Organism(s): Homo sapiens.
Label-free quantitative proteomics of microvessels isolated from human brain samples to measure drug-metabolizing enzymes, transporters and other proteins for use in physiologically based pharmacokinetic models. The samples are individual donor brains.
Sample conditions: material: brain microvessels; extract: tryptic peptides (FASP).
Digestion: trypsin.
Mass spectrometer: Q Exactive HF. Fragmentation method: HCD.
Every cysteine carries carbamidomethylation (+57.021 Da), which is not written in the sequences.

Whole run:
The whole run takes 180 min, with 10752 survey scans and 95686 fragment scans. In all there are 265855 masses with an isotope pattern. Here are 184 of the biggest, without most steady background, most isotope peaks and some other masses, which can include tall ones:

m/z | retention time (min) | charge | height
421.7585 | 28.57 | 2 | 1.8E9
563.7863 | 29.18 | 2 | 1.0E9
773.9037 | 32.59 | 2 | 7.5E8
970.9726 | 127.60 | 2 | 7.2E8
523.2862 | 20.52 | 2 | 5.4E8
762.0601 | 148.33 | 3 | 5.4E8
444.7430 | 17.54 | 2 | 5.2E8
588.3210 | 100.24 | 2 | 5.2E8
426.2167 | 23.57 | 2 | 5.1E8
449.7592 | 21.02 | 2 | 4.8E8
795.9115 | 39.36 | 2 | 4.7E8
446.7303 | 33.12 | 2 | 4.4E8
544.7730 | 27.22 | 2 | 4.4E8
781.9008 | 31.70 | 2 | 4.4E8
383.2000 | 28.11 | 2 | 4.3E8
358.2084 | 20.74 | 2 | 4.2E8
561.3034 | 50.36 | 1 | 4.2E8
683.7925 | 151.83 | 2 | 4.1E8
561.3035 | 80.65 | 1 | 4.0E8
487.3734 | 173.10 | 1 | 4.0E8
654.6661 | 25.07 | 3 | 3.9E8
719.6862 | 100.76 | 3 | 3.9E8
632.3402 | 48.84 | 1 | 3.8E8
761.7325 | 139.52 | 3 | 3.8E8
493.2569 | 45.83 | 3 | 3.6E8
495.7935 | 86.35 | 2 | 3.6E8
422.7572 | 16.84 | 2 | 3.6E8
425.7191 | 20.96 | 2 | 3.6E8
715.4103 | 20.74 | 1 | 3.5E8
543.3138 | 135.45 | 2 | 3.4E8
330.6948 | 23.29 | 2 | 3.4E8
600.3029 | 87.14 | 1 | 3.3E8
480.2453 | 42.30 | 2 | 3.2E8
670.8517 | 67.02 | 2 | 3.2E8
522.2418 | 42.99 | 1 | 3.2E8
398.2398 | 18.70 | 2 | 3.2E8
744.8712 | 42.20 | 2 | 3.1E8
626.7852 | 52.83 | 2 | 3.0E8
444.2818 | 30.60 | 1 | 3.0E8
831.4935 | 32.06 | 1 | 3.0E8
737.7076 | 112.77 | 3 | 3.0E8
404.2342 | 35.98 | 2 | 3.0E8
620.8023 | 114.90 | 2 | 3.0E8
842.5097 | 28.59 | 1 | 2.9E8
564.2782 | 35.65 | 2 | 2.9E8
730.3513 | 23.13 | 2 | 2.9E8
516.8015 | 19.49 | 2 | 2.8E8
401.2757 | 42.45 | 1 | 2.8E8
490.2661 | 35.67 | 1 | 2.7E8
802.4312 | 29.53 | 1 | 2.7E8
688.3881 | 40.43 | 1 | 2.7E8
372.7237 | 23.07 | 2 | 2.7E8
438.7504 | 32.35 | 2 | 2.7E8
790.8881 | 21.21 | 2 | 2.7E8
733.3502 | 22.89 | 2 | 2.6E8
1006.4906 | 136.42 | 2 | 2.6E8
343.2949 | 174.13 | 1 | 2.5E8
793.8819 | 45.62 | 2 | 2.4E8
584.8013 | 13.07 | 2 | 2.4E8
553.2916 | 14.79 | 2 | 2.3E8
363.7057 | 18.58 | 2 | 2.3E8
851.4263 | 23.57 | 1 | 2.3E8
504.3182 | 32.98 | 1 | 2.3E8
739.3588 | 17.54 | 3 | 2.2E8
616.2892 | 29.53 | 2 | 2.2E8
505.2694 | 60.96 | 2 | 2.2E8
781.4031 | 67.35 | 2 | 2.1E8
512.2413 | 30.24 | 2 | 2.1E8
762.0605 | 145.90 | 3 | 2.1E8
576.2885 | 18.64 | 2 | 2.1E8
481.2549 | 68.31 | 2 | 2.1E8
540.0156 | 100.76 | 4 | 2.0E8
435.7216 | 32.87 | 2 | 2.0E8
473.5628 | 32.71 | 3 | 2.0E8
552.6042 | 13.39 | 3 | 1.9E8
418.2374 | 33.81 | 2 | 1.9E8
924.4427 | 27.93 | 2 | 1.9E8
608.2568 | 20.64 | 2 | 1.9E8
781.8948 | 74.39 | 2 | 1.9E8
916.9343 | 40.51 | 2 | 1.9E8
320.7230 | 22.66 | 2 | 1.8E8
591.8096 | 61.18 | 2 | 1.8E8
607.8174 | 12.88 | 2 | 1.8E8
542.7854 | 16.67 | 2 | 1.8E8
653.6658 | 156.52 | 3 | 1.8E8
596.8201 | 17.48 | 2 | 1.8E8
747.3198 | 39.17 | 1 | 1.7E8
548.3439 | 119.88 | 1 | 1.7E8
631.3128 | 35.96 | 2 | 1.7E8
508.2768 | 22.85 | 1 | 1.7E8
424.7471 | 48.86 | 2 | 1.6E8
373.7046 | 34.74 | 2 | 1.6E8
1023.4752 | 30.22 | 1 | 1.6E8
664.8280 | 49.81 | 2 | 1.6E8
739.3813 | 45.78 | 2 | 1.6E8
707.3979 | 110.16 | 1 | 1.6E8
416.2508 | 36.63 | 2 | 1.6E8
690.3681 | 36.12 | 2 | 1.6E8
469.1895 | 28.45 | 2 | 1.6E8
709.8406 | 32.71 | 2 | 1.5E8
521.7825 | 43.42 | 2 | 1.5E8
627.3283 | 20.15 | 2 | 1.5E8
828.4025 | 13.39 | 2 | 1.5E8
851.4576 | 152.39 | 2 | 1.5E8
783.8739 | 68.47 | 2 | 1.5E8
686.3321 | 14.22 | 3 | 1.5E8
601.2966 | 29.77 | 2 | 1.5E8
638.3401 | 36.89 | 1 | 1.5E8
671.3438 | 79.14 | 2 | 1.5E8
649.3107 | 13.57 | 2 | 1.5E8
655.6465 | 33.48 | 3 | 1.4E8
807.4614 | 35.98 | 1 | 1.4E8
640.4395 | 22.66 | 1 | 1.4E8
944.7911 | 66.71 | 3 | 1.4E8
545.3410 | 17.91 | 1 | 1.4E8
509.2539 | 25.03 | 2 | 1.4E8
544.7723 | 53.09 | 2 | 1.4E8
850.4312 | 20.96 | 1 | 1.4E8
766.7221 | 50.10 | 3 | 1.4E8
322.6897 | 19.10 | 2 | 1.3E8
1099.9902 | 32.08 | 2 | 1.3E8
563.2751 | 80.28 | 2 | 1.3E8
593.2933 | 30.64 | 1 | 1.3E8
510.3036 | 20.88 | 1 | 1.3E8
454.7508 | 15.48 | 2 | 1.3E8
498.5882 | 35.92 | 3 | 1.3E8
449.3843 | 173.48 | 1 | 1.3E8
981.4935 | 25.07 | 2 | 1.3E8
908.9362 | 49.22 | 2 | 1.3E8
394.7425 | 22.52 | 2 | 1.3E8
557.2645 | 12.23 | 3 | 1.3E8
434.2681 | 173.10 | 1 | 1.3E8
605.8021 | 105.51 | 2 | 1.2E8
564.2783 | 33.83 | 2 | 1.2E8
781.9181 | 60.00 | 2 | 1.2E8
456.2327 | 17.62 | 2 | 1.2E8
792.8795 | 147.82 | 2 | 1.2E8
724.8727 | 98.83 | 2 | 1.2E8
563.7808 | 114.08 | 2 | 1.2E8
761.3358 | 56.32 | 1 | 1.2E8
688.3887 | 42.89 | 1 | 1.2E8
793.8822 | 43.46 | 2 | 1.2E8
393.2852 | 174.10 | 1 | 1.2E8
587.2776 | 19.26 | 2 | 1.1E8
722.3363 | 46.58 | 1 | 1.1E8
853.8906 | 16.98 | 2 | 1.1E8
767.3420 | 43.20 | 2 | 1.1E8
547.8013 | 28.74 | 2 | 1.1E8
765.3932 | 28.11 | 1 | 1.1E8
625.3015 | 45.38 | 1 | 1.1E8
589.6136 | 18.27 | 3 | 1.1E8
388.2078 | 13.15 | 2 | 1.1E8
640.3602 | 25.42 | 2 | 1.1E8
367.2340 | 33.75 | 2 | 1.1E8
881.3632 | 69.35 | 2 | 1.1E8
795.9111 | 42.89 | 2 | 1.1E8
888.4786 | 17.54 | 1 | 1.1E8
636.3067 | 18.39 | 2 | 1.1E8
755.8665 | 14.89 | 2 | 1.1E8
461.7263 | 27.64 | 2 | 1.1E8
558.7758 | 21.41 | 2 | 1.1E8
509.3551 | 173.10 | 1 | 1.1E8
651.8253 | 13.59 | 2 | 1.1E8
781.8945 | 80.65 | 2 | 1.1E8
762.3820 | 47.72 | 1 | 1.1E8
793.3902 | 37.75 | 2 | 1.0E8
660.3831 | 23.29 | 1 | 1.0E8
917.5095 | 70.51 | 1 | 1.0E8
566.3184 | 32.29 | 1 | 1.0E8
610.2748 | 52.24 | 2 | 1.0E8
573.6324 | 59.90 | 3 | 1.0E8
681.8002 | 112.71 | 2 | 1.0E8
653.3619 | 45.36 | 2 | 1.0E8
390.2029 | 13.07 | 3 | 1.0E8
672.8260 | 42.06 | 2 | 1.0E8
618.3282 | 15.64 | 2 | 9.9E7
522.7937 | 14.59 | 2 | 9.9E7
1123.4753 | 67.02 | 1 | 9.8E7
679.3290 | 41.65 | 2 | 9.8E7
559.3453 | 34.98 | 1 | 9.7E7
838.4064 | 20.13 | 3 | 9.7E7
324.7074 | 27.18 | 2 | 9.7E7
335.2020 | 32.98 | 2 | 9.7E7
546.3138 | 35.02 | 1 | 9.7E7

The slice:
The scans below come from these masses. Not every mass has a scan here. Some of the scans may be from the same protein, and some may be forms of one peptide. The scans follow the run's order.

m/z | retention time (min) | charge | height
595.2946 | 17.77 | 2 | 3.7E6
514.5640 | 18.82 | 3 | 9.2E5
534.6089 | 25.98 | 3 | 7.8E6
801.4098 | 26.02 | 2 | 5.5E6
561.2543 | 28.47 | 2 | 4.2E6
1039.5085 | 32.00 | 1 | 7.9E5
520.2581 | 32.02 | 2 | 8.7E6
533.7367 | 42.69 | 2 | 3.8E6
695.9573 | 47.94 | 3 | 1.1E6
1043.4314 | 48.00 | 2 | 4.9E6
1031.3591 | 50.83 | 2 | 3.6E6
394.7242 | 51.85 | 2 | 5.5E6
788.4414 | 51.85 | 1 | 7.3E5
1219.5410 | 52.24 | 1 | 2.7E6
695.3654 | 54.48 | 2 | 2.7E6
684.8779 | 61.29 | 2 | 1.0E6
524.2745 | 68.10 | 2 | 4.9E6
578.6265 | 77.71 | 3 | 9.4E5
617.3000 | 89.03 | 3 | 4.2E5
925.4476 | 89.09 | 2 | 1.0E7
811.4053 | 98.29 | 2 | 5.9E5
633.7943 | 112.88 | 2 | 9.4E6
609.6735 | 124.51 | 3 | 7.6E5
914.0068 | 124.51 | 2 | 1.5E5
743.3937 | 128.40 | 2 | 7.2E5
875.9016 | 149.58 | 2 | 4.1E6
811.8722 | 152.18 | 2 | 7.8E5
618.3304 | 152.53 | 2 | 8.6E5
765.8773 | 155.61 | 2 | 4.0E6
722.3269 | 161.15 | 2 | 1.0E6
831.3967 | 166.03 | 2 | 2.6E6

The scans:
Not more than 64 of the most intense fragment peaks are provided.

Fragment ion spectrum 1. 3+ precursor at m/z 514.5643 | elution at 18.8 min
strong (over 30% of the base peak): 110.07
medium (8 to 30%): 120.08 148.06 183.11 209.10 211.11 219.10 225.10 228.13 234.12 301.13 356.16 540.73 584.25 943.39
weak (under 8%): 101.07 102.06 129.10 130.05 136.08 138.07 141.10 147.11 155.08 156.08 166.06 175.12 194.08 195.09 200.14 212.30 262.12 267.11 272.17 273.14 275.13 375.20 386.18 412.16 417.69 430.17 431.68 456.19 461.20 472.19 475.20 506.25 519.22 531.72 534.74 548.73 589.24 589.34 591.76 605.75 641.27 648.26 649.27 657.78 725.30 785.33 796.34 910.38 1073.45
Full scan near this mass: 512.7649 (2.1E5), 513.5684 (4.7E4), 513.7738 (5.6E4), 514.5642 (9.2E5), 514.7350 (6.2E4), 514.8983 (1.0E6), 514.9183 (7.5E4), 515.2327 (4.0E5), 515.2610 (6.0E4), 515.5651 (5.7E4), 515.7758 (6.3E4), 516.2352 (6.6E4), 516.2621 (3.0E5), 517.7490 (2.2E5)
Best match: LNFSHGTHEYHAE
Confidence: 0.99
Peak identities: [(102.06, "imm E"), (110.07, "imm H"), (120.08, "imm F"), (130.05, "y1-H2O"), (136.08, "imm Y"), (148.06, "y1"), (195.09, "int. HG"), (200.14, "a2"), (209.10, "int. HA"), (211.11, "b2-NH3"), (219.10, "y2"), (225.10, "int. SH"), (228.13, "b2"), (234.12, "int. NF-CO"), (262.12, "int. NF"), (267.11, "int. HE"), (273.14, "int. YH-CO"), (301.13, "int. YH"), (356.16, "y3"), (375.20, "b3"), (412.16, "int. HEY-H2O"), (430.17, "int. HEY"), (472.19, "y8++"), (519.22, "y4"), (531.72, "y9-H2O++"), (540.73, "y9++"), (584.25, "y10++"), (648.26, "y5"), (657.78, "y11++"), (785.33, "y6"), (943.39, "y8")]

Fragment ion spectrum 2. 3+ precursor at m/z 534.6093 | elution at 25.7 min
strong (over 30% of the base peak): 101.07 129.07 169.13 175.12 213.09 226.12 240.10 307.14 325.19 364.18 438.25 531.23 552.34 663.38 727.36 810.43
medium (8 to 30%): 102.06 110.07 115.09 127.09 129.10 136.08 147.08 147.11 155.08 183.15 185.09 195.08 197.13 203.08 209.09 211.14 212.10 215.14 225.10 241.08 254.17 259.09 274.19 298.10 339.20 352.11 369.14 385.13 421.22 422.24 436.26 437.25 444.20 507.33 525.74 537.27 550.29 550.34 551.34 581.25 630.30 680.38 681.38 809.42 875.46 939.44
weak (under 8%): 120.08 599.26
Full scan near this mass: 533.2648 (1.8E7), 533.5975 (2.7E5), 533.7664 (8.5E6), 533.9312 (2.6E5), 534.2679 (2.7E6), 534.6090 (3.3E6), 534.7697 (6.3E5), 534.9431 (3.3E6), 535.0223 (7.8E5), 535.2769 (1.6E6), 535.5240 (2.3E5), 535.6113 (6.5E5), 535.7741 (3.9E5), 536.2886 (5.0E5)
Best match: LPQPVQPDPVSHCK
Confidence: 0.99
Peak identities: [(101.07, "imm Q"), (110.07, "imm H"), (129.10, "y1-H2O"), (147.11, "y1"), (183.15, "a2"), (211.14, "b2"), (307.14, "y2"), (325.19, "int. QPV"), (339.20, "b3"), (364.18, "y6++"), (385.13, "int. SHC"), (421.22, "int. PVSH"), (422.24, "int. PQPV"), (436.26, "b4"), (444.20, "y3"), (525.74, "y9-NH3++"), (531.23, "y4"), (537.27, "int. PVQPD"), (581.25, "int. PVSHC"), (630.30, "y5"), (663.38, "b6"), (727.36, "y6"), (875.46, "b8"), (939.44, "y8")]

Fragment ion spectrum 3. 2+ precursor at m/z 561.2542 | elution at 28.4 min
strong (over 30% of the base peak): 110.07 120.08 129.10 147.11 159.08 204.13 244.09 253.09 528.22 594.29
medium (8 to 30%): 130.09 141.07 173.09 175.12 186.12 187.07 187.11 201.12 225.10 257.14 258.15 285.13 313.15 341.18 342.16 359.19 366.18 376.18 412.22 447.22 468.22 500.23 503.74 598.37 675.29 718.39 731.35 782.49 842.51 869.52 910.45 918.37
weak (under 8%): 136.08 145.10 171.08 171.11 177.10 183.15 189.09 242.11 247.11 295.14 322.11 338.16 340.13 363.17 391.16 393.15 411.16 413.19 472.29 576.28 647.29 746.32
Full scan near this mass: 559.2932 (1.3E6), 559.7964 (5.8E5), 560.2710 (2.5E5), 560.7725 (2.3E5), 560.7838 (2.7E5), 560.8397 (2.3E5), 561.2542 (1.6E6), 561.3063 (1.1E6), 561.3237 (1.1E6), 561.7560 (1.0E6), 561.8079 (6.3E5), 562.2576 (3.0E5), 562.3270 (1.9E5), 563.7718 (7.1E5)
Best match: DAGFHFAGDGK
Confidence: 0.99
Peak identities: [(110.07, "imm H"), (120.08, "imm F"), (129.10, "y1-H2O"), (130.09, "y1-NH3"), (147.11, "y1"), (159.08, "a2"), (186.12, "y2-H2O"), (187.07, "b2"), (187.11, "y2-NH3"), (204.13, "y2"), (244.09, "b3"), (257.14, "int. FH-CO"), (285.13, "int. FH"), (342.16, "int. GFH"), (363.17, "a4"), (366.18, "y7++"), (376.18, "y4"), (391.16, "b4"), (413.19, "int. AGFH"), (447.22, "y5"), (468.22, "y9++"), (500.23, "a5"), (503.74, "y10++"), (528.22, "b5"), (576.28, "y6-H2O"), (594.29, "y6"), (647.29, "a6"), (675.29, "b6"), (731.35, "y7"), (746.32, "b7"), (918.37, "b9")]

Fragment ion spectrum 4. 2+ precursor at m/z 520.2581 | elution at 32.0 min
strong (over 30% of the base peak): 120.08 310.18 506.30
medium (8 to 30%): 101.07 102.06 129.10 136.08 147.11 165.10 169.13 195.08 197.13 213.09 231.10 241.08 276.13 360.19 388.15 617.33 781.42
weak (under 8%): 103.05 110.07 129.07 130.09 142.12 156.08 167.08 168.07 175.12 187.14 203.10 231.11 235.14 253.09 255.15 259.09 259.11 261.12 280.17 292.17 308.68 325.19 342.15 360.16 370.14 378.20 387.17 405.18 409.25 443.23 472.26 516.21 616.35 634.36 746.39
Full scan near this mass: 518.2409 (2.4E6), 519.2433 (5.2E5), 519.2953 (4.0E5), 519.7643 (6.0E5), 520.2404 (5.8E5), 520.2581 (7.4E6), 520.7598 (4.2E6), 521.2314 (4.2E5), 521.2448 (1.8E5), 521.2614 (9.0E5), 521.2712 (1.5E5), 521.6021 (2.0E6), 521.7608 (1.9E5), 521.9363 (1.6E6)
Best match: EEFQPVYK
Confidence: 0.99
Peak identities: [(101.07, "imm Q"), (102.06, "a1"), (120.08, "imm F"), (129.10, "y1-H2O"), (130.09, "y1-NH3"), (136.08, "imm Y"), (147.11, "y1"), (169.13, "int. PV-CO"), (197.13, "int. PV"), (231.10, "a2"), (241.08, "b2-H2O"), (259.09, "b2"), (276.13, "int. FQ"), (292.17, "y2-H2O"), (310.18, "y2"), (325.19, "int. QPV"), (360.19, "int. PVY"), (387.17, "int. EFQ-H2O"), (388.15, "b3-H2O"), (405.18, "int. EFQ"), (409.25, "y3"), (472.26, "int. FQPV"), (506.30, "y4"), (516.21, "b4-H2O"), (617.33, "y5-NH3"), (634.36, "y5"), (781.42, "y6")]

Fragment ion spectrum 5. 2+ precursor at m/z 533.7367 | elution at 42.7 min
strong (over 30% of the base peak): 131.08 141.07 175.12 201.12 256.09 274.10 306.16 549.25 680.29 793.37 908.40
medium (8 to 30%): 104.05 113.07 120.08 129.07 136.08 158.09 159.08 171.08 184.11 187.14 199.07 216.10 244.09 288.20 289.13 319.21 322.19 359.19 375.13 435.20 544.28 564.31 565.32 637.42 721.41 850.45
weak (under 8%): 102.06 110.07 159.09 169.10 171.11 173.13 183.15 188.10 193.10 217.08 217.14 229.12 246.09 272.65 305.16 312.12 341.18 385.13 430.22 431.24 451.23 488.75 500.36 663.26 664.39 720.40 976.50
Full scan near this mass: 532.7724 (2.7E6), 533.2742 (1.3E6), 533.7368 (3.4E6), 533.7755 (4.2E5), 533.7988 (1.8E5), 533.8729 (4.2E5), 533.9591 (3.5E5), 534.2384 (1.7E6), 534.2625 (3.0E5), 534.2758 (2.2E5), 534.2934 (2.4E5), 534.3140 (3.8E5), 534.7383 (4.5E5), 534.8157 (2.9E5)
Best match: GTDLMNEMR
Confidence: 0.99
Peak identities: [(102.06, "imm E"), (104.05, "imm M"), (131.08, "a2"), (141.07, "b2-H2O"), (158.09, "y1-NH3"), (159.08, "b2"), (175.12, "y1"), (199.07, "int. TD-H2O"), (201.12, "int. DL-CO"), (216.10, "int. NE-CO"), (217.08, "int. TD"), (229.12, "int. DL"), (244.09, "int. NE"), (246.09, "int. MN"), (256.09, "b3-H2O"), (274.10, "b3"), (289.13, "y2-NH3"), (306.16, "y2"), (375.13, "int. MNE"), (435.20, "y3"), (549.25, "y4"), (663.26, "y5-NH3"), (680.29, "y5"), (793.37, "y6"), (908.40, "y7")]

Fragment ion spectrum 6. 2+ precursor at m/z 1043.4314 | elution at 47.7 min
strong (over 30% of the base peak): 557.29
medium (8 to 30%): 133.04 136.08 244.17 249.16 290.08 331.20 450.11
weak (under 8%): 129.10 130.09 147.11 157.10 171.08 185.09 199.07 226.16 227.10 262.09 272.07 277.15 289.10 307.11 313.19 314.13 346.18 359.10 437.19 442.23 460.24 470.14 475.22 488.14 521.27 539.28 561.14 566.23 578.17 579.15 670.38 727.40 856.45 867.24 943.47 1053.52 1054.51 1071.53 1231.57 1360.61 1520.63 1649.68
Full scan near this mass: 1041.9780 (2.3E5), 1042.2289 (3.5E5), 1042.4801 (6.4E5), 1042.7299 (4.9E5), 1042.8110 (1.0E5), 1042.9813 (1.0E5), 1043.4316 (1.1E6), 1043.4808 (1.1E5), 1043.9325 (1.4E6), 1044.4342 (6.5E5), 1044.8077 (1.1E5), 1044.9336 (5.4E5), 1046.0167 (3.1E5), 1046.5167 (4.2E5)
Best match: YICECECQSEGIPESPK
Confidence: 0.99
Peak identities: [(129.10, "y1-H2O"), (130.09, "y1-NH3"), (133.04, "imm C(cam)"), (136.08, "imm Y"), (147.11, "y1"), (157.10, "int. SP-CO"), (185.09, "int. SP"), (226.16, "y2-H2O"), (227.10, "int. PE"), (244.17, "y2"), (249.16, "a2"), (262.09, "int. CE-CO"), (272.07, "int. CE-H2O"), (277.15, "b2"), (289.10, "int. CQ"), (290.08, "int. CE"), (313.19, "y3-H2O"), (314.13, "int. PES"), (331.20, "y3"), (437.19, "b3"), (442.23, "y4-H2O"), (450.11, "int. CEC"), (460.24, "y4"), (539.28, "y5-H2O"), (557.29, "y5"), (566.23, "b4"), (578.17, "int. CECQ"), (579.15, "int. CECE"), (670.38, "y6"), (727.40, "y7"), (856.45, "y8"), (943.47, "y9"), (1053.52, "y10-H2O"), (1054.51, "y10-NH3"), (1071.53, "y10"), (1231.57, "y11"), (1360.61, "y12"), (1520.63, "y13"), (1649.68, "y14")]

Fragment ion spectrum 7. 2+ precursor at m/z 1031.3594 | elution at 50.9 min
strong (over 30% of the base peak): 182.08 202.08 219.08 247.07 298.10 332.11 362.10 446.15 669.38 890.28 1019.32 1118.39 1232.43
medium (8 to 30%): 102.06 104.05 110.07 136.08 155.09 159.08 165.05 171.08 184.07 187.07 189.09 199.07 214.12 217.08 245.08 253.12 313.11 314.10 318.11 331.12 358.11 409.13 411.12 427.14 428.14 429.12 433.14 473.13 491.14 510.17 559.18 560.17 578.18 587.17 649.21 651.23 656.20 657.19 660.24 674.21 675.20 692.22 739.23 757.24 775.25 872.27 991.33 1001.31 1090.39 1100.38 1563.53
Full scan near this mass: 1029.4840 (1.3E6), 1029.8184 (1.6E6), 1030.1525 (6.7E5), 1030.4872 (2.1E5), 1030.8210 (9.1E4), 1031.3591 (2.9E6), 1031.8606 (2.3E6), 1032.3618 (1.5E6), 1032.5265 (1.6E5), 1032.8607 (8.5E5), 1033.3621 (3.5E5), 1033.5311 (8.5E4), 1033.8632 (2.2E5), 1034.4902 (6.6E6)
Best match: HCECSTDEVNSEDMDAY
Confidence: 0.99
Peak identities: [(102.06, "imm E"), (104.05, "imm M"), (110.07, "imm H"), (136.08, "imm Y"), (159.08, "int. DA-CO"), (171.08, "int. ST-H2O"), (182.08, "y1"), (184.07, "int. NS-H2O"), (187.07, "int. DA"), (189.09, "int. ST"), (199.07, "int. TD-H2O"), (202.08, "int. NS"), (214.12, "int. VN"), (217.08, "int. TD"), (219.08, "int. DM-CO"), (245.08, "int. DE"), (247.07, "int. DM"), (253.12, "y2"), (298.10, "b2"), (313.11, "int. NSE-H2O"), (314.10, "int. SED-H2O"), (318.11, "int. MDA"), (331.12, "int. NSE"), (332.11, "int. SED"), (362.10, "int. DMD"), (409.13, "b3-H2O"), (427.14, "b3"), (433.14, "int. DMDA"), (446.15, "int. NSED"), (491.14, "int. EDMD"), (510.17, "b8++"), (559.18, "a4"), (587.17, "b4"), (651.23, "b11-H2O++"), (656.20, "b5-H2O"), (660.24, "b11++"), (674.21, "b5"), (757.24, "b6-H2O"), (775.25, "b6"), (872.27, "b7-H2O"), (890.28, "b7"), (991.33, "a8"), (1001.31, "b8-H2O"), (1019.32, "b8"), (1090.39, "a9"), (1100.38, "b9-H2O"), (1118.39, "b9"), (1232.43, "b10"), (1563.53, "b13")]

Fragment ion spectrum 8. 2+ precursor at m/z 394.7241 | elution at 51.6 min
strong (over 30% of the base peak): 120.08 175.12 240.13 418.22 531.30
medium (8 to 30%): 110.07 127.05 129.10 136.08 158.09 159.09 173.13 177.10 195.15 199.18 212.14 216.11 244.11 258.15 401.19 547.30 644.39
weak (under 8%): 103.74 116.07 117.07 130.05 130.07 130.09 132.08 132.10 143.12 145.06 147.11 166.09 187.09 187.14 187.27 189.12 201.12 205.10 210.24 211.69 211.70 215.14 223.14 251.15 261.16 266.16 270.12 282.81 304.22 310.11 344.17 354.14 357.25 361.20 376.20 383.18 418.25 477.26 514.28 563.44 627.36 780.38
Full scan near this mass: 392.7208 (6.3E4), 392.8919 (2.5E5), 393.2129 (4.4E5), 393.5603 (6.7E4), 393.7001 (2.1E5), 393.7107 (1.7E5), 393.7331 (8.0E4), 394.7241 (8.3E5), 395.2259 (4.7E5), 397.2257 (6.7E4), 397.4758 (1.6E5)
Best match: GSLIGWR
Confidence: 0.99
Peak identities: [(117.07, "a2"), (127.05, "b2-H2O"), (145.06, "b2"), (158.09, "y1-NH3"), (159.09, "imm W"), (173.13, "int. SL-CO"), (175.12, "y1"), (201.12, "int. SL"), (216.11, "int. GW-CO"), (240.13, "b3-H2O"), (244.11, "int. GW"), (258.15, "b3"), (266.16, "y4++"), (344.17, "y2-NH3"), (361.20, "y2"), (401.19, "y3-NH3"), (418.22, "y3"), (514.28, "y4-NH3"), (531.30, "y4"), (627.36, "y5-NH3"), (644.39, "y5")]

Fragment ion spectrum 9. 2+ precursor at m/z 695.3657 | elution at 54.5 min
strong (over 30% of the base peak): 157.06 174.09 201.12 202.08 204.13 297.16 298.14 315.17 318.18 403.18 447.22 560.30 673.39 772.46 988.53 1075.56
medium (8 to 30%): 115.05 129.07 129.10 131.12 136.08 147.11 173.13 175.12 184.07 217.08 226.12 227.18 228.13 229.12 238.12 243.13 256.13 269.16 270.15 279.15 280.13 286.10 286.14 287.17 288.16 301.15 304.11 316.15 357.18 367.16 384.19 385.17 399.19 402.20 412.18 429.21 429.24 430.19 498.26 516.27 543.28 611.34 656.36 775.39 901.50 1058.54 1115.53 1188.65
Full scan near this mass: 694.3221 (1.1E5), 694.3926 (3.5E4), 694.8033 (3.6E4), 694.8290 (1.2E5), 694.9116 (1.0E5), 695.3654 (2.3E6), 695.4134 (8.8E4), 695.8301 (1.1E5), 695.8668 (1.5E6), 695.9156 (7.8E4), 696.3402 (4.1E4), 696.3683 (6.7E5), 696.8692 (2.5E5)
Best match: NSLSSEVILENGK
Confidence: 0.99
Peak identities: [(129.10, "y1-H2O"), (147.11, "y1"), (173.13, "int. SL-CO"), (174.09, "a2"), (184.07, "b2-H2O"), (201.12, "int. SL"), (202.08, "b2"), (204.13, "y2"), (217.08, "int. SE"), (227.18, "int. IL"), (229.12, "int. EV"), (243.13, "int. LE"), (270.15, "int. SLS-H2O"), (286.10, "int. SSE-H2O"), (287.17, "a3"), (288.16, "int. SLS"), (297.16, "b3-H2O"), (298.14, "b3-NH3"), (301.15, "y3-NH3"), (304.11, "int. SSE"), (315.17, "b3"), (316.15, "int. SEV"), (318.18, "y3"), (357.18, "int. LEN"), (384.19, "b4-H2O"), (385.17, "b4-NH3"), (402.20, "b4"), (403.18, "int. SSEV"), (429.21, "y4-H2O"), (429.24, "int. SEVI"), (430.19, "y4-NH3"), (447.22, "y4"), (543.28, "y5-NH3"), (560.30, "y5"), (656.36, "y6-NH3"), (673.39, "y6"), (772.46, "y7"), (901.50, "y8"), (988.53, "y9"), (1058.54, "y10-NH3"), (1075.56, "y10"), (1188.65, "y11")]

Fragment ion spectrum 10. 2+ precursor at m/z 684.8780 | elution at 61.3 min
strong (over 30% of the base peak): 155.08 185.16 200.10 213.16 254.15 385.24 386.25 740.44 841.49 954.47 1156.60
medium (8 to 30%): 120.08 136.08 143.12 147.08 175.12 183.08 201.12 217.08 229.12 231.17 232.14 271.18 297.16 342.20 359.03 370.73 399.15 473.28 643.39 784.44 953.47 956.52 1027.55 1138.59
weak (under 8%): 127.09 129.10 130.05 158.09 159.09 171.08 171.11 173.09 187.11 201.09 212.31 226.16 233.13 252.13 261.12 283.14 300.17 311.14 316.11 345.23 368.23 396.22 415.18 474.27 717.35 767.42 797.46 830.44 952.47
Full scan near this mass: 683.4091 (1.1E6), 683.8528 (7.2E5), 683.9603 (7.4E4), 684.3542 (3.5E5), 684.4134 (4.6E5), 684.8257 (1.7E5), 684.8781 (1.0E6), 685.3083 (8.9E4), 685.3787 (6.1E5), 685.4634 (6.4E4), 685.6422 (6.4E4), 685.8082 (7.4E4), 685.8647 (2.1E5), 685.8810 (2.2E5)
Best match: IVEADTPGIQIGR
Confidence: 0.99
Peak identities: [(127.09, "int. PG-CO"), (143.12, "int. GI-CO"), (155.08, "int. PG"), (158.09, "y1-NH3"), (171.11, "int. GI"), (173.09, "int. EA-CO"), (175.12, "y1"), (183.08, "int. EA-H2O"), (185.16, "a2"), (201.09, "int. EA"), (201.12, "int. VE-CO"), (213.16, "b2"), (217.08, "int. DT"), (229.12, "int. VE"), (232.14, "y2"), (316.11, "int. EAD"), (342.20, "b3"), (345.23, "y3"), (370.73, "y7++"), (396.22, "int. PGIQ"), (415.18, "int. VEAD"), (473.28, "y4"), (643.39, "y6"), (740.44, "y7"), (841.49, "y8"), (956.52, "y9"), (1027.55, "y10"), (1138.59, "y11-H2O"), (1156.60, "y11")]

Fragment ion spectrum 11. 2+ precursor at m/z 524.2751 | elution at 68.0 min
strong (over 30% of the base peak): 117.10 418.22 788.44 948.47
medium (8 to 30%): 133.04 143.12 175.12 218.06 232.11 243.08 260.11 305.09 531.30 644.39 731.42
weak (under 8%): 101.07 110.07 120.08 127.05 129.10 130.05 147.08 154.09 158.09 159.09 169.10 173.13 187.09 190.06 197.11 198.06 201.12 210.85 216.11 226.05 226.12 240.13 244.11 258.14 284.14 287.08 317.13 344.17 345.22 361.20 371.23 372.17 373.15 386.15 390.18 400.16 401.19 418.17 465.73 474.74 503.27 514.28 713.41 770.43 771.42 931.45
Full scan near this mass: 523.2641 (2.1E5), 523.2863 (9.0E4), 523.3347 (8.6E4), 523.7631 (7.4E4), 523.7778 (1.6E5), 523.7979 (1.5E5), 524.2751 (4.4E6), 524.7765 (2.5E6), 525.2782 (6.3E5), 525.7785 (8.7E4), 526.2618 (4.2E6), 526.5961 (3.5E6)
Compared with scan 8, this peptide measures about 259.10 Da heavier. The peaks in common include scan 8's y1, y2, y3, y4 and y5.
Best match: VCGSLIGWR
Confidence: 0.99
Peak identities: [(133.04, "imm C(cam)"), (158.09, "y1-NH3"), (159.09, "imm W"), (173.13, "int. SL-CO"), (175.12, "y1"), (190.06, "int. CG-CO"), (201.12, "int. SL"), (216.11, "int. GW-CO"), (218.06, "int. CG"), (232.11, "a2"), (240.13, "int. GSL-H2O"), (244.11, "int. GW"), (258.14, "int. GSL"), (260.11, "b2"), (287.08, "int. CGS-H2O"), (305.09, "int. CGS"), (317.13, "b3"), (344.17, "y2-NH3"), (361.20, "y2"), (371.23, "int. GSLI"), (386.15, "b4-H2O"), (401.19, "y3-NH3"), (418.17, "int. CGSL"), (418.22, "y3"), (465.73, "y8-H2O++"), (474.74, "y8++"), (514.28, "y4-NH3"), (531.30, "y4"), (644.39, "y5"), (713.41, "y6-H2O"), (731.42, "y6"), (770.43, "y7-H2O"), (788.44, "y7"), (931.45, "y8-NH3"), (948.47, "y8")]

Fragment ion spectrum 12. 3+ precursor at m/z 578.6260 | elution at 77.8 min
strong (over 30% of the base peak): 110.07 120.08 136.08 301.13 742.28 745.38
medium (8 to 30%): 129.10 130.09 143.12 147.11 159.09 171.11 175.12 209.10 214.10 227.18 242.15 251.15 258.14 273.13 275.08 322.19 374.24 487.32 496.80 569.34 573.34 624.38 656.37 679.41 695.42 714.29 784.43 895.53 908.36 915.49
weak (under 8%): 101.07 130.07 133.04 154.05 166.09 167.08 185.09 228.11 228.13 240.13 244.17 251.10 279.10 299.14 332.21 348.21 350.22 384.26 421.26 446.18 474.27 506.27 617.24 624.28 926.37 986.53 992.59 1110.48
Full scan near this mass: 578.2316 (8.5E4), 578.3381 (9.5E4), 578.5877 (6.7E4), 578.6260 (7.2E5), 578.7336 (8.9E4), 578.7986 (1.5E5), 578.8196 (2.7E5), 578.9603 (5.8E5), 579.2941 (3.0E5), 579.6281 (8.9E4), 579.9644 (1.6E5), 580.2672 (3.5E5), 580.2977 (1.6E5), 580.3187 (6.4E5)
Best match: HYYDYPSIAHLVQK
Confidence: 0.99
Peak identities: [(101.07, "imm Q"), (110.07, "imm H"), (129.10, "y1-H2O"), (130.09, "y1-NH3"), (136.08, "imm Y"), (147.11, "y1"), (167.08, "int. PS-H2O"), (185.09, "int. PS"), (209.10, "int. AH"), (228.13, "int. VQ"), (244.17, "y4++"), (251.10, "int. YD-CO"), (251.15, "int. HL"), (258.14, "y2-NH3"), (273.13, "a2"), (279.10, "int. YD"), (301.13, "b2"), (322.19, "int. IAH"), (348.21, "y6++"), (350.22, "int. HLV"), (374.24, "y3"), (421.26, "int. AHLV"), (446.18, "b3-H2O"), (487.32, "y4"), (496.80, "y9++"), (506.27, "int. PSIAH"), (624.28, "b10++"), (624.38, "y5"), (695.42, "y6"), (714.29, "a5"), (742.28, "b5"), (895.53, "y8"), (908.36, "b7-H2O"), (926.37, "b7"), (992.59, "y9"), (1110.48, "b9")]

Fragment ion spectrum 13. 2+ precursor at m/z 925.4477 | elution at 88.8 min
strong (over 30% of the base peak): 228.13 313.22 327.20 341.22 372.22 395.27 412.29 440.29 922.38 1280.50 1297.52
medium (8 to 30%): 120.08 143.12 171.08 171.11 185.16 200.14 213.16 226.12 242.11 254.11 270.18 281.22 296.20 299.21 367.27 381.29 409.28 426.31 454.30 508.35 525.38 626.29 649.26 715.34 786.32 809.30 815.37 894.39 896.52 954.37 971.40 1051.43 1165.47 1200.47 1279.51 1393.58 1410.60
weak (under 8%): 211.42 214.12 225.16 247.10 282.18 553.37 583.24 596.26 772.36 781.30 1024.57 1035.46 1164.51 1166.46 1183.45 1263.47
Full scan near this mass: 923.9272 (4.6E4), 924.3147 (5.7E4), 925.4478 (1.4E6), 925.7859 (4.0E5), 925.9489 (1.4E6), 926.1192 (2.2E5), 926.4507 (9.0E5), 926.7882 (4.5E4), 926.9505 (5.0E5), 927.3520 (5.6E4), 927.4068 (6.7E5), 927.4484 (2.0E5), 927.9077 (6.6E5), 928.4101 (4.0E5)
Best match: LGGIVLPNDGQCHLENN
Confidence: 0.99
Peak identities: [(143.12, "a2"), (171.11, "b2"), (200.14, "a3"), (228.13, "b3"), (247.10, "y2"), (270.18, "int. GIV"), (313.22, "a4"), (327.20, "int. GGIV"), (341.22, "b4"), (412.29, "a5"), (440.29, "b5"), (525.38, "a6"), (553.37, "b6"), (626.29, "y5"), (649.26, "y11++"), (786.32, "y6"), (954.37, "y8-NH3"), (971.40, "y8"), (1183.45, "y10-NH3"), (1200.47, "y10"), (1279.51, "y11-H2O"), (1280.50, "y11-NH3"), (1297.52, "y11"), (1393.58, "y12-NH3"), (1410.60, "y12")]

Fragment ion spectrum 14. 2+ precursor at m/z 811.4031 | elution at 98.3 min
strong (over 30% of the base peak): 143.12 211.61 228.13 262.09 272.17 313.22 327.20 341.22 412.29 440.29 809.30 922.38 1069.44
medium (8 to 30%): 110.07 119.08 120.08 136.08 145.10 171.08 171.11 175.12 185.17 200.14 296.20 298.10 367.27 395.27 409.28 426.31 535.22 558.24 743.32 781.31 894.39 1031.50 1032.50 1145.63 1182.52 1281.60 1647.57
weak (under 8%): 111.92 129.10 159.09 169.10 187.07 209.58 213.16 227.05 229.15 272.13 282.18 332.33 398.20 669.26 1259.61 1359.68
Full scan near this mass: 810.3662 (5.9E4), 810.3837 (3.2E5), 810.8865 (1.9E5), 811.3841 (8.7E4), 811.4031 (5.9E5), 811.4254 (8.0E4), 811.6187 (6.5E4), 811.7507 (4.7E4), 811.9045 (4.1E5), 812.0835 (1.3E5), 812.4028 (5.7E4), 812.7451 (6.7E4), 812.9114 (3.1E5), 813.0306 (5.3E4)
Relative to scan 13, this peptide measures about 228.09 Da lighter. The peaks in common include that scan's b2, b3, b4 and b5. Shifted by that mass, divided by the ion's charge: scan 13's y5 to 398.20 (y3 here), y6 to 558.24 (y4 here), y8 to 743.32 (y6 here), y11 to 1069.44 (y9 here), y11++ to 535.22 (y9++ here).
Best match: LGGIVLPNDGQCHLE
Confidence: 0.99
Peak identities: [(110.07, "imm H"), (143.12, "a2"), (171.11, "b2"), (185.17, "int. IV-CO"), (200.14, "a3"), (213.16, "int. IV"), (228.13, "b3"), (298.10, "int. CH"), (313.22, "a4"), (327.20, "int. GGIV"), (341.22, "b4"), (398.20, "y3"), (412.29, "a5"), (440.29, "b5"), (535.22, "y9++"), (558.24, "y4"), (743.32, "y6"), (1069.44, "y9"), (1182.52, "y10"), (1281.60, "y11")]

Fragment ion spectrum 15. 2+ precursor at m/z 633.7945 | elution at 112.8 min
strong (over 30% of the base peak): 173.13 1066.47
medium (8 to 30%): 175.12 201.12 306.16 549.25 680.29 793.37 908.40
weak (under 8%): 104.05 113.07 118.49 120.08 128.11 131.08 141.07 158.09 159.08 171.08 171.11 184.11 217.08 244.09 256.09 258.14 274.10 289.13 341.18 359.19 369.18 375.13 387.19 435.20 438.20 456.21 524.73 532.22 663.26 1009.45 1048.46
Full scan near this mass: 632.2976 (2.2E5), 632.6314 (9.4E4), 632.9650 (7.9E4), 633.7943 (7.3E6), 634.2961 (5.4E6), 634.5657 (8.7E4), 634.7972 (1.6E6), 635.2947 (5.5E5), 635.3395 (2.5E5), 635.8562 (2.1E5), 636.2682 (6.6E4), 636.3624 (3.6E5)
Compared with scan 5, this peptide measures about 200.12 Da heavier. Shared peaks include that scan's y1, y2, y3, y4, y5, y6 and y7. Moved by the same mass: scan 5's b2 to 359.19 (b4 here).
Best match: SLGTDLMNEMR
Confidence: 0.99
Peak identities: [(104.05, "imm M"), (131.08, "int. GT-CO"), (141.07, "int. GT-H2O"), (158.09, "y1-NH3"), (159.08, "int. GT"), (171.11, "int. LG"), (173.13, "a2"), (175.12, "y1"), (201.12, "b2"), (217.08, "int. TD"), (244.09, "int. NE"), (256.09, "int. GTD-H2O"), (258.14, "b3"), (274.10, "int. GTD"), (289.13, "y2-NH3"), (306.16, "y2"), (341.18, "b4-H2O"), (359.19, "b4"), (375.13, "int. MNE"), (387.19, "int. LGTD"), (435.20, "y3"), (456.21, "b5-H2O"), (524.73, "y9-H2O++"), (532.22, "y4-NH3"), (549.25, "y4"), (663.26, "y5-NH3"), (680.29, "y5"), (793.37, "y6"), (908.40, "y7"), (1009.45, "y8"), (1048.46, "y9-H2O"), (1066.47, "y9")]

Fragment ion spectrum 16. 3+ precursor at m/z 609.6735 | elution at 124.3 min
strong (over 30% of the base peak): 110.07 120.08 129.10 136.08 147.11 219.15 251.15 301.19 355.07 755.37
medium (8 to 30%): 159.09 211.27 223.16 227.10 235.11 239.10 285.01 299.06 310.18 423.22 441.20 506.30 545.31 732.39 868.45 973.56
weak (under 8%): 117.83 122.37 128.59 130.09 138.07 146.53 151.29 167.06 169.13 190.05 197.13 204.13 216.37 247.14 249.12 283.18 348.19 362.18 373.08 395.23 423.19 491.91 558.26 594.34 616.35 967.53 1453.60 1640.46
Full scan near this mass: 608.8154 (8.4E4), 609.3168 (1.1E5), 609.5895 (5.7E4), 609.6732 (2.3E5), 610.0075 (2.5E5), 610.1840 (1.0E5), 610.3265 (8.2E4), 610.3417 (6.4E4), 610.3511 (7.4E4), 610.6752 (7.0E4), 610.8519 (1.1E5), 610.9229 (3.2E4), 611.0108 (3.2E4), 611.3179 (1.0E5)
Best match: HLEFLDLVKPEPVYK
Confidence: 0.99
Peak identities: [(110.07, "imm H"), (120.08, "imm F"), (129.10, "y1-H2O"), (130.09, "y1-NH3"), (136.08, "imm Y"), (147.11, "y1"), (169.13, "int. PV-CO"), (197.13, "int. PV"), (223.16, "a2"), (227.10, "int. PE"), (251.15, "b2"), (310.18, "y2"), (362.18, "b3-H2O"), (423.22, "int. PEPV"), (506.30, "y4"), (594.34, "y10++"), (732.39, "y6"), (755.37, "b6"), (868.45, "b7"), (967.53, "b8")]

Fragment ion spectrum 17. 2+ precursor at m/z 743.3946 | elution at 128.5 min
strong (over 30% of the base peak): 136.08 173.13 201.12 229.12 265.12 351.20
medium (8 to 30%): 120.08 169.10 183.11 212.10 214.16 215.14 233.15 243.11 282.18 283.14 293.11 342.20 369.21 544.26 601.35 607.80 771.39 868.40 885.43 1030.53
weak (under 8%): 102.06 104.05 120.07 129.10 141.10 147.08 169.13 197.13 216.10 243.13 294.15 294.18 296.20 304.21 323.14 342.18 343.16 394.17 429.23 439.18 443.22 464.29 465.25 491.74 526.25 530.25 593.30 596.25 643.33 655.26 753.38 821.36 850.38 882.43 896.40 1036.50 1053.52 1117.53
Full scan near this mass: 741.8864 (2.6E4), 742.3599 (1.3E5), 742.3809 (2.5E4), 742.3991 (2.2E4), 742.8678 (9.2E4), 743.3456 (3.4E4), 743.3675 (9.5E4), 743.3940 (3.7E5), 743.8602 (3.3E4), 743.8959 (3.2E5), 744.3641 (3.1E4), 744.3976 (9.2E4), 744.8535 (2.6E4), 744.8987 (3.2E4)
Best match: VELSDVQNPAISIT
Confidence: 0.99
Peak identities: [(102.06, "y1-H2O"), (120.07, "y1"), (201.12, "a2"), (215.14, "y2-H2O"), (229.12, "b2"), (233.15, "y2"), (282.18, "int. PAI"), (283.14, "int. NPA"), (342.18, "int. VQN"), (342.20, "b3"), (343.16, "int. DVQ"), (369.21, "int. PAIS"), (429.23, "b4"), (526.25, "b5-H2O"), (544.26, "b5"), (601.35, "y6"), (643.33, "b6"), (753.38, "b7-H2O"), (771.39, "b7"), (868.40, "b8-NH3"), (885.43, "b8"), (1036.50, "b10-NH3"), (1053.52, "b10")]

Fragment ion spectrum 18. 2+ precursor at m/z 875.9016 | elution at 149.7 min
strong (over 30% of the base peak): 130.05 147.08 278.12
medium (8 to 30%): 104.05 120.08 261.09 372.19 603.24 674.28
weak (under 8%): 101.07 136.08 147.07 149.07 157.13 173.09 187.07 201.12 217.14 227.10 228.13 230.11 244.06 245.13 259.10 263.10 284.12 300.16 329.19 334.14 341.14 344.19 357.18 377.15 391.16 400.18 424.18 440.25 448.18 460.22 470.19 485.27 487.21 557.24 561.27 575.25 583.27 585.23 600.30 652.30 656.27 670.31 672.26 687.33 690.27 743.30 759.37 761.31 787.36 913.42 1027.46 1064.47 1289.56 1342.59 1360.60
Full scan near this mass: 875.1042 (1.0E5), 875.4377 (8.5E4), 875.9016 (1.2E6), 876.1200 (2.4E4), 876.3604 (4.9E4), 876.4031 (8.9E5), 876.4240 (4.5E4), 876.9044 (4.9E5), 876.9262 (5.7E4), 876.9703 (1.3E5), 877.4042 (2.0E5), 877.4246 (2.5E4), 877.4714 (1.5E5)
Best match: ISGNLDSPEGGFDAIMQ
Confidence: 0.99
Peak identities: [(101.07, "imm Q"), (104.05, "imm M"), (120.08, "imm F"), (130.05, "y1-NH3"), (147.08, "y1"), (187.07, "int. EG"), (201.12, "b2"), (217.14, "int. IM-CO"), (227.10, "int. PE"), (228.13, "int. NL"), (245.13, "int. IM"), (259.10, "int. SGN"), (261.09, "y2-NH3"), (263.10, "int. FD"), (278.12, "y2"), (284.12, "int. PEG"), (300.16, "int. DAI"), (334.14, "int. FDA"), (341.14, "int. PEGG"), (344.19, "a4"), (372.19, "b4"), (377.15, "int. GGFD"), (391.16, "int. EGGF"), (400.18, "int. GNLD"), (485.27, "b5"), (583.27, "b6-NH3"), (600.30, "b6"), (603.24, "int. PEGGFD"), (670.31, "b7-NH3"), (687.33, "b7"), (913.42, "b9"), (1027.46, "b11"), (1064.47, "y10"), (1289.56, "b13"), (1342.59, "b14-H2O"), (1360.60, "b14")]

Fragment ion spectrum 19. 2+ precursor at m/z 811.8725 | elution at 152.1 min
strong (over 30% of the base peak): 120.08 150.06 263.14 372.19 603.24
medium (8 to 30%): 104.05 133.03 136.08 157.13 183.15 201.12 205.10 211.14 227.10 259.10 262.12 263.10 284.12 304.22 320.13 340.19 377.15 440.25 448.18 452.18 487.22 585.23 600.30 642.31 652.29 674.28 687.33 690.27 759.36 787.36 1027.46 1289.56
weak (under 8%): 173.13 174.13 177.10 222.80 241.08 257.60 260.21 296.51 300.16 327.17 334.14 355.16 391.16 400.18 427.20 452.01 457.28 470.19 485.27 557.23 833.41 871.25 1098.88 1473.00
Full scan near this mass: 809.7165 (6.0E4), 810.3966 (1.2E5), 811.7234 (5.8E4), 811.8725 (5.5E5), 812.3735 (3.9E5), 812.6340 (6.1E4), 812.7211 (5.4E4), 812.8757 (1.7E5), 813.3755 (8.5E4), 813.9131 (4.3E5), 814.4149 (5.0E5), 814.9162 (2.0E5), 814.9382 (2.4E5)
Against scan 18, this peptide measures about 128.06 Da lighter. The peaks in common include scan 18's b2, b4, b5, b6, b7, b11 and b13. Moved by the same mass: scan 18's y2 to 150.06 (y1 here).
Best match: ISGNLDSPEGGFDAIM
Confidence: 0.99
Peak identities: [(104.05, "imm M"), (120.08, "imm F"), (150.06, "y1"), (173.13, "a2"), (201.12, "b2"), (259.10, "int. SGN"), (262.12, "int. GGF"), (263.14, "y2"), (284.12, "int. PEG"), (300.16, "int. DAI"), (320.13, "int. GFD"), (334.14, "int. FDA"), (355.16, "b4-NH3"), (372.19, "b4"), (377.15, "int. GGFD"), (391.16, "int. EGGF"), (400.18, "int. GNLD"), (457.28, "a5"), (485.27, "b5"), (600.30, "b6"), (603.24, "int. PEGGFD"), (687.33, "b7"), (1027.46, "b11"), (1289.56, "b13")]

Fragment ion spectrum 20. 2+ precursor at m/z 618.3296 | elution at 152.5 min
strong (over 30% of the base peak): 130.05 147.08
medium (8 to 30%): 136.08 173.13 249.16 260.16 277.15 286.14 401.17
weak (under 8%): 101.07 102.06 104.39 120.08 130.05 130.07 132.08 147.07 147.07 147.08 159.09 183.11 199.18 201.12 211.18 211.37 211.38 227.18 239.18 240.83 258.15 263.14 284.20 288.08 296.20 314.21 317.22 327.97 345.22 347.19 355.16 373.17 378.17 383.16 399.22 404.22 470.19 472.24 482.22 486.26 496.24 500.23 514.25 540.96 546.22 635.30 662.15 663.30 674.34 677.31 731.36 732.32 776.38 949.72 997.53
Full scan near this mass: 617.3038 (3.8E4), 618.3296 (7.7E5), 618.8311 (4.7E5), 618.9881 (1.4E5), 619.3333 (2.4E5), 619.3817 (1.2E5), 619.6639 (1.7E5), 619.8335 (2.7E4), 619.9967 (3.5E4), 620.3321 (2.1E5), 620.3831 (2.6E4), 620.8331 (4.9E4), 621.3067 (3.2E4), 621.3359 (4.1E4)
Best match: IYVDDGLISLQ
Confidence: 0.99
Peak identities: [(101.07, "imm Q"), (130.05, "y1-NH3"), (136.08, "imm Y"), (147.08, "y1"), (173.13, "int. IS-CO"), (183.11, "int. IS-H2O"), (199.18, "int. LI-CO"), (201.12, "int. IS"), (227.18, "int. LI"), (249.16, "a2"), (260.16, "y2"), (263.14, "int. YV"), (277.15, "b2"), (284.20, "int. GLI"), (286.14, "int. DGL"), (288.08, "int. DDG"), (296.20, "int. LIS-H2O"), (314.21, "int. LIS"), (347.19, "y3"), (378.17, "int. YVD"), (399.22, "int. DGLI"), (401.17, "int. DDGL"), (635.30, "a6"), (663.30, "b6"), (776.38, "b7")]

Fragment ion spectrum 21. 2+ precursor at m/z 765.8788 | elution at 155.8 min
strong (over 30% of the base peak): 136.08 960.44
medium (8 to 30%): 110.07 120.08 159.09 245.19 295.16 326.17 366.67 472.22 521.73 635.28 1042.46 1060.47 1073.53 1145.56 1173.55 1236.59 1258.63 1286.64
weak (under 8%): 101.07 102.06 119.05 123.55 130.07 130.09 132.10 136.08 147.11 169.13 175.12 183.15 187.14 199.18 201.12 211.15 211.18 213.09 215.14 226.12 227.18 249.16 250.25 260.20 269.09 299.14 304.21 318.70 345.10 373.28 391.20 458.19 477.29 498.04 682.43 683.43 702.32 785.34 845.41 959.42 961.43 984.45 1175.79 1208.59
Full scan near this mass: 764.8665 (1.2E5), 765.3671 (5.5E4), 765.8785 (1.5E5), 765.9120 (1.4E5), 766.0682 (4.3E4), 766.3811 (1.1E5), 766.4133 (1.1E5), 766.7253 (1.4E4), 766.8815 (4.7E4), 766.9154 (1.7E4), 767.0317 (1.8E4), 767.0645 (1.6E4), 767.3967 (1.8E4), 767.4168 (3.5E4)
Best match: RAEDYPIDLYYL
Confidence: 0.99
Peak identities: [(102.06, "imm E"), (132.10, "y1"), (136.08, "imm Y"), (183.15, "int. PI-CO"), (211.15, "int. PI"), (295.16, "y2"), (326.17, "int. PID"), (366.67, "b6++"), (472.22, "b4"), (635.28, "b5"), (845.41, "b7"), (960.44, "b8"), (1073.53, "b9"), (1208.59, "a10"), (1236.59, "b10")]

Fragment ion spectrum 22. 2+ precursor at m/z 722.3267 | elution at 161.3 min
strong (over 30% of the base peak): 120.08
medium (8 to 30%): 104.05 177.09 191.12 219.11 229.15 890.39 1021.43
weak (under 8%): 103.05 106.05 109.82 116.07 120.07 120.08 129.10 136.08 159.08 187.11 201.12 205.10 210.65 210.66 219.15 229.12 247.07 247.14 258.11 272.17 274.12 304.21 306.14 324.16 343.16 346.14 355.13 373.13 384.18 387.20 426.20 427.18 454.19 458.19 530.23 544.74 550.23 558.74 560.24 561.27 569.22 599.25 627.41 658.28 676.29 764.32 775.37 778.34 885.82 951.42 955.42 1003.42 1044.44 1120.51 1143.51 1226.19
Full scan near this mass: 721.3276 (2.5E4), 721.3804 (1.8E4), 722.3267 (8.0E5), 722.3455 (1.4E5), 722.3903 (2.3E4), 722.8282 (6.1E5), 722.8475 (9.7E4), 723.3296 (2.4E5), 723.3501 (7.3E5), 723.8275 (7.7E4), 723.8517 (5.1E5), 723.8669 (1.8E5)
Best match: FGVEQDVDMVFAS
Confidence: 0.99
Peak identities: [(104.05, "imm M"), (106.05, "y1"), (120.08, "imm F"), (159.08, "y2-H2O"), (177.09, "y2"), (191.12, "int. FA-CO"), (201.12, "int. VE-CO"), (205.10, "b2"), (219.11, "int. FA"), (219.15, "int. VF-CO"), (229.12, "int. VE"), (247.07, "int. DM"), (247.14, "int. VF"), (258.11, "int. EQ"), (306.14, "y3-H2O"), (324.16, "y3"), (343.16, "int. QDV"), (346.14, "int. VDM"), (355.13, "int. EQD-H2O"), (373.13, "int. EQD"), (458.19, "int. QDVD"), (561.27, "b5"), (658.28, "b6-H2O"), (676.29, "b6"), (775.37, "b7"), (890.39, "b8"), (1003.42, "b9-H2O"), (1021.43, "b9"), (1120.51, "b10")]

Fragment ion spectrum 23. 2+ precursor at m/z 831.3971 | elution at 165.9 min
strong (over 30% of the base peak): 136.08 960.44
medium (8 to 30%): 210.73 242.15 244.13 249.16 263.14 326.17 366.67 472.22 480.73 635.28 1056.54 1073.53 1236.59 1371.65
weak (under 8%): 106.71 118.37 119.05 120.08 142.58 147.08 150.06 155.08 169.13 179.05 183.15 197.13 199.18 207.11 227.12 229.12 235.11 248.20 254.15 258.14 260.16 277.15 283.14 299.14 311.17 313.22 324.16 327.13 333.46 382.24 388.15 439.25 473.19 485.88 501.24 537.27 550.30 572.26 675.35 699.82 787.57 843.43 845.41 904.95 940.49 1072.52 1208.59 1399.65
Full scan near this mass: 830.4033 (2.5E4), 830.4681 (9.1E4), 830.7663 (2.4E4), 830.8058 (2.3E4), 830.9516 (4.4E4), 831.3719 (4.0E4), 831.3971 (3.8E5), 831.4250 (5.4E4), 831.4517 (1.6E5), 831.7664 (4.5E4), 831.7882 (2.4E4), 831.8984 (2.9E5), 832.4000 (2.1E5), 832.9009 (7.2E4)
Compared with scan 21, this peptide measures about 131.04 Da heavier. Shared peaks include that scan's b4, b5, b6++, b7, b8, b9 and b10. Shifted by that mass: scan 21's y1 to 263.14 (y2 here).
Best match: RAEDYPIDLYYLM
Confidence: 0.99
Peak identities: [(136.08, "imm Y"), (150.06, "y1"), (229.12, "int. ID"), (249.16, "int. LY-CO"), (263.14, "y2"), (277.15, "int. LY"), (299.14, "int. YY-CO"), (326.17, "int. PID"), (327.13, "int. YY"), (366.67, "b6++"), (472.22, "b4"), (480.73, "b8++"), (537.27, "b9++"), (635.28, "b5"), (845.41, "b7"), (960.44, "b8"), (1073.53, "b9"), (1208.59, "a10"), (1236.59, "b10"), (1371.65, "a11"), (1399.65, "b11")]

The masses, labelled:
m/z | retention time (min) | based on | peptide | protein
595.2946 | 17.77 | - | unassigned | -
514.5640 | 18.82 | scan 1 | LNFSHGTHEYHAE | PKM
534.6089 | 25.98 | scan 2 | LPQPVQPDPVSHCK | ITGB1
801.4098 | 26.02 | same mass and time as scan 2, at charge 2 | LPQPVQPDPVSHCK | ITGB1
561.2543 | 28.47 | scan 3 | DAGFHFAGDGK | ITGB1
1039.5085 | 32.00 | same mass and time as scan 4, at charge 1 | EEFQPVYK | ITGB1
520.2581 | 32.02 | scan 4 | EEFQPVYK | ITGB1
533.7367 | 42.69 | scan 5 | GTDLMNEMR | ITGB1
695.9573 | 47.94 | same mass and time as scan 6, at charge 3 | YICECECQSEGIPESPK | ITGB1
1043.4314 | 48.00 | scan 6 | YICECECQSEGIPESPK | ITGB1
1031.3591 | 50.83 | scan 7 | HCECSTDEVNSEDMDAY | ITGB1
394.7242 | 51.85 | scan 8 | GSLIGWR | ITGB1
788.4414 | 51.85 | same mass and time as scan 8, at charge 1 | GSLIGWR | ITGB1
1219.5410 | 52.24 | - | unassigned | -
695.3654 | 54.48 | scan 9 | NSLSSEVILENGK | ITGB1
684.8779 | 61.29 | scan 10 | IVEADTPGIQIGR | ACADM
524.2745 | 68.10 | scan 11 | VCGSLIGWR | ITGB1
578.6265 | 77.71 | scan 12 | HYYDYPSIAHLVQK | ITGB1
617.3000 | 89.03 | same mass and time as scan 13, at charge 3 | LGGIVLPNDGQCHLENN | ITGB1
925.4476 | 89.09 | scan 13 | LGGIVLPNDGQCHLENN | ITGB1
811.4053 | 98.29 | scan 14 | LGGIVLPNDGQCHLE | ITGB1
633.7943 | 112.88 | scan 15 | SLGTDLMNEMR | ITGB1
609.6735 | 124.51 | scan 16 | HLEFLDLVKPEPVYK | HACD3
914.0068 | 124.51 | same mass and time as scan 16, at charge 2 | HLEFLDLVKPEPVYK | HACD3
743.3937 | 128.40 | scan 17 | VELSDVQNPAISIT | HACD3
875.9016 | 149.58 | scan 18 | ISGNLDSPEGGFDAIMQ | ITGB1
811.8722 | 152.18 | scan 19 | ISGNLDSPEGGFDAIM | ITGB1
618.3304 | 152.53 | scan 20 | IYVDDGLISLQ | PKM
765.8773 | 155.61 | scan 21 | RAEDYPIDLYYL | ITGB1
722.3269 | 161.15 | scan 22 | FGVEQDVDMVFAS | PKM
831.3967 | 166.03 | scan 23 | RAEDYPIDLYYLM | ITGB1

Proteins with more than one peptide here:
- Scans 1, 20 and 22: 3 peptides of Pyruvate kinase PKM (PKM, P14618). These scans cover residues 74-86, 174-184 and 231-243 of its 531 residues.
- Scans 2, 3, 4, 5, 6, 7, 8, 9, 11, 12, 13, 14, 15, 18, 19, 21 and 23: 17 peptides of Integrin beta-1 (ITGB1, P05556). These scans cover residues 137-149, 164-174, 241-257, 260-268, 279-306, 312-325, 339-346, 376-388, 460-476, 499-515 and 679-692 of its 798 residues.
- Scans 16 and 17: 2 peptides of Very-long-chain (3R)-3-hydroxyacyl-CoA dehydratase 3 (HACD3, Q9P035). These scans cover residues 23-36 and 58-72 of its 362 residues.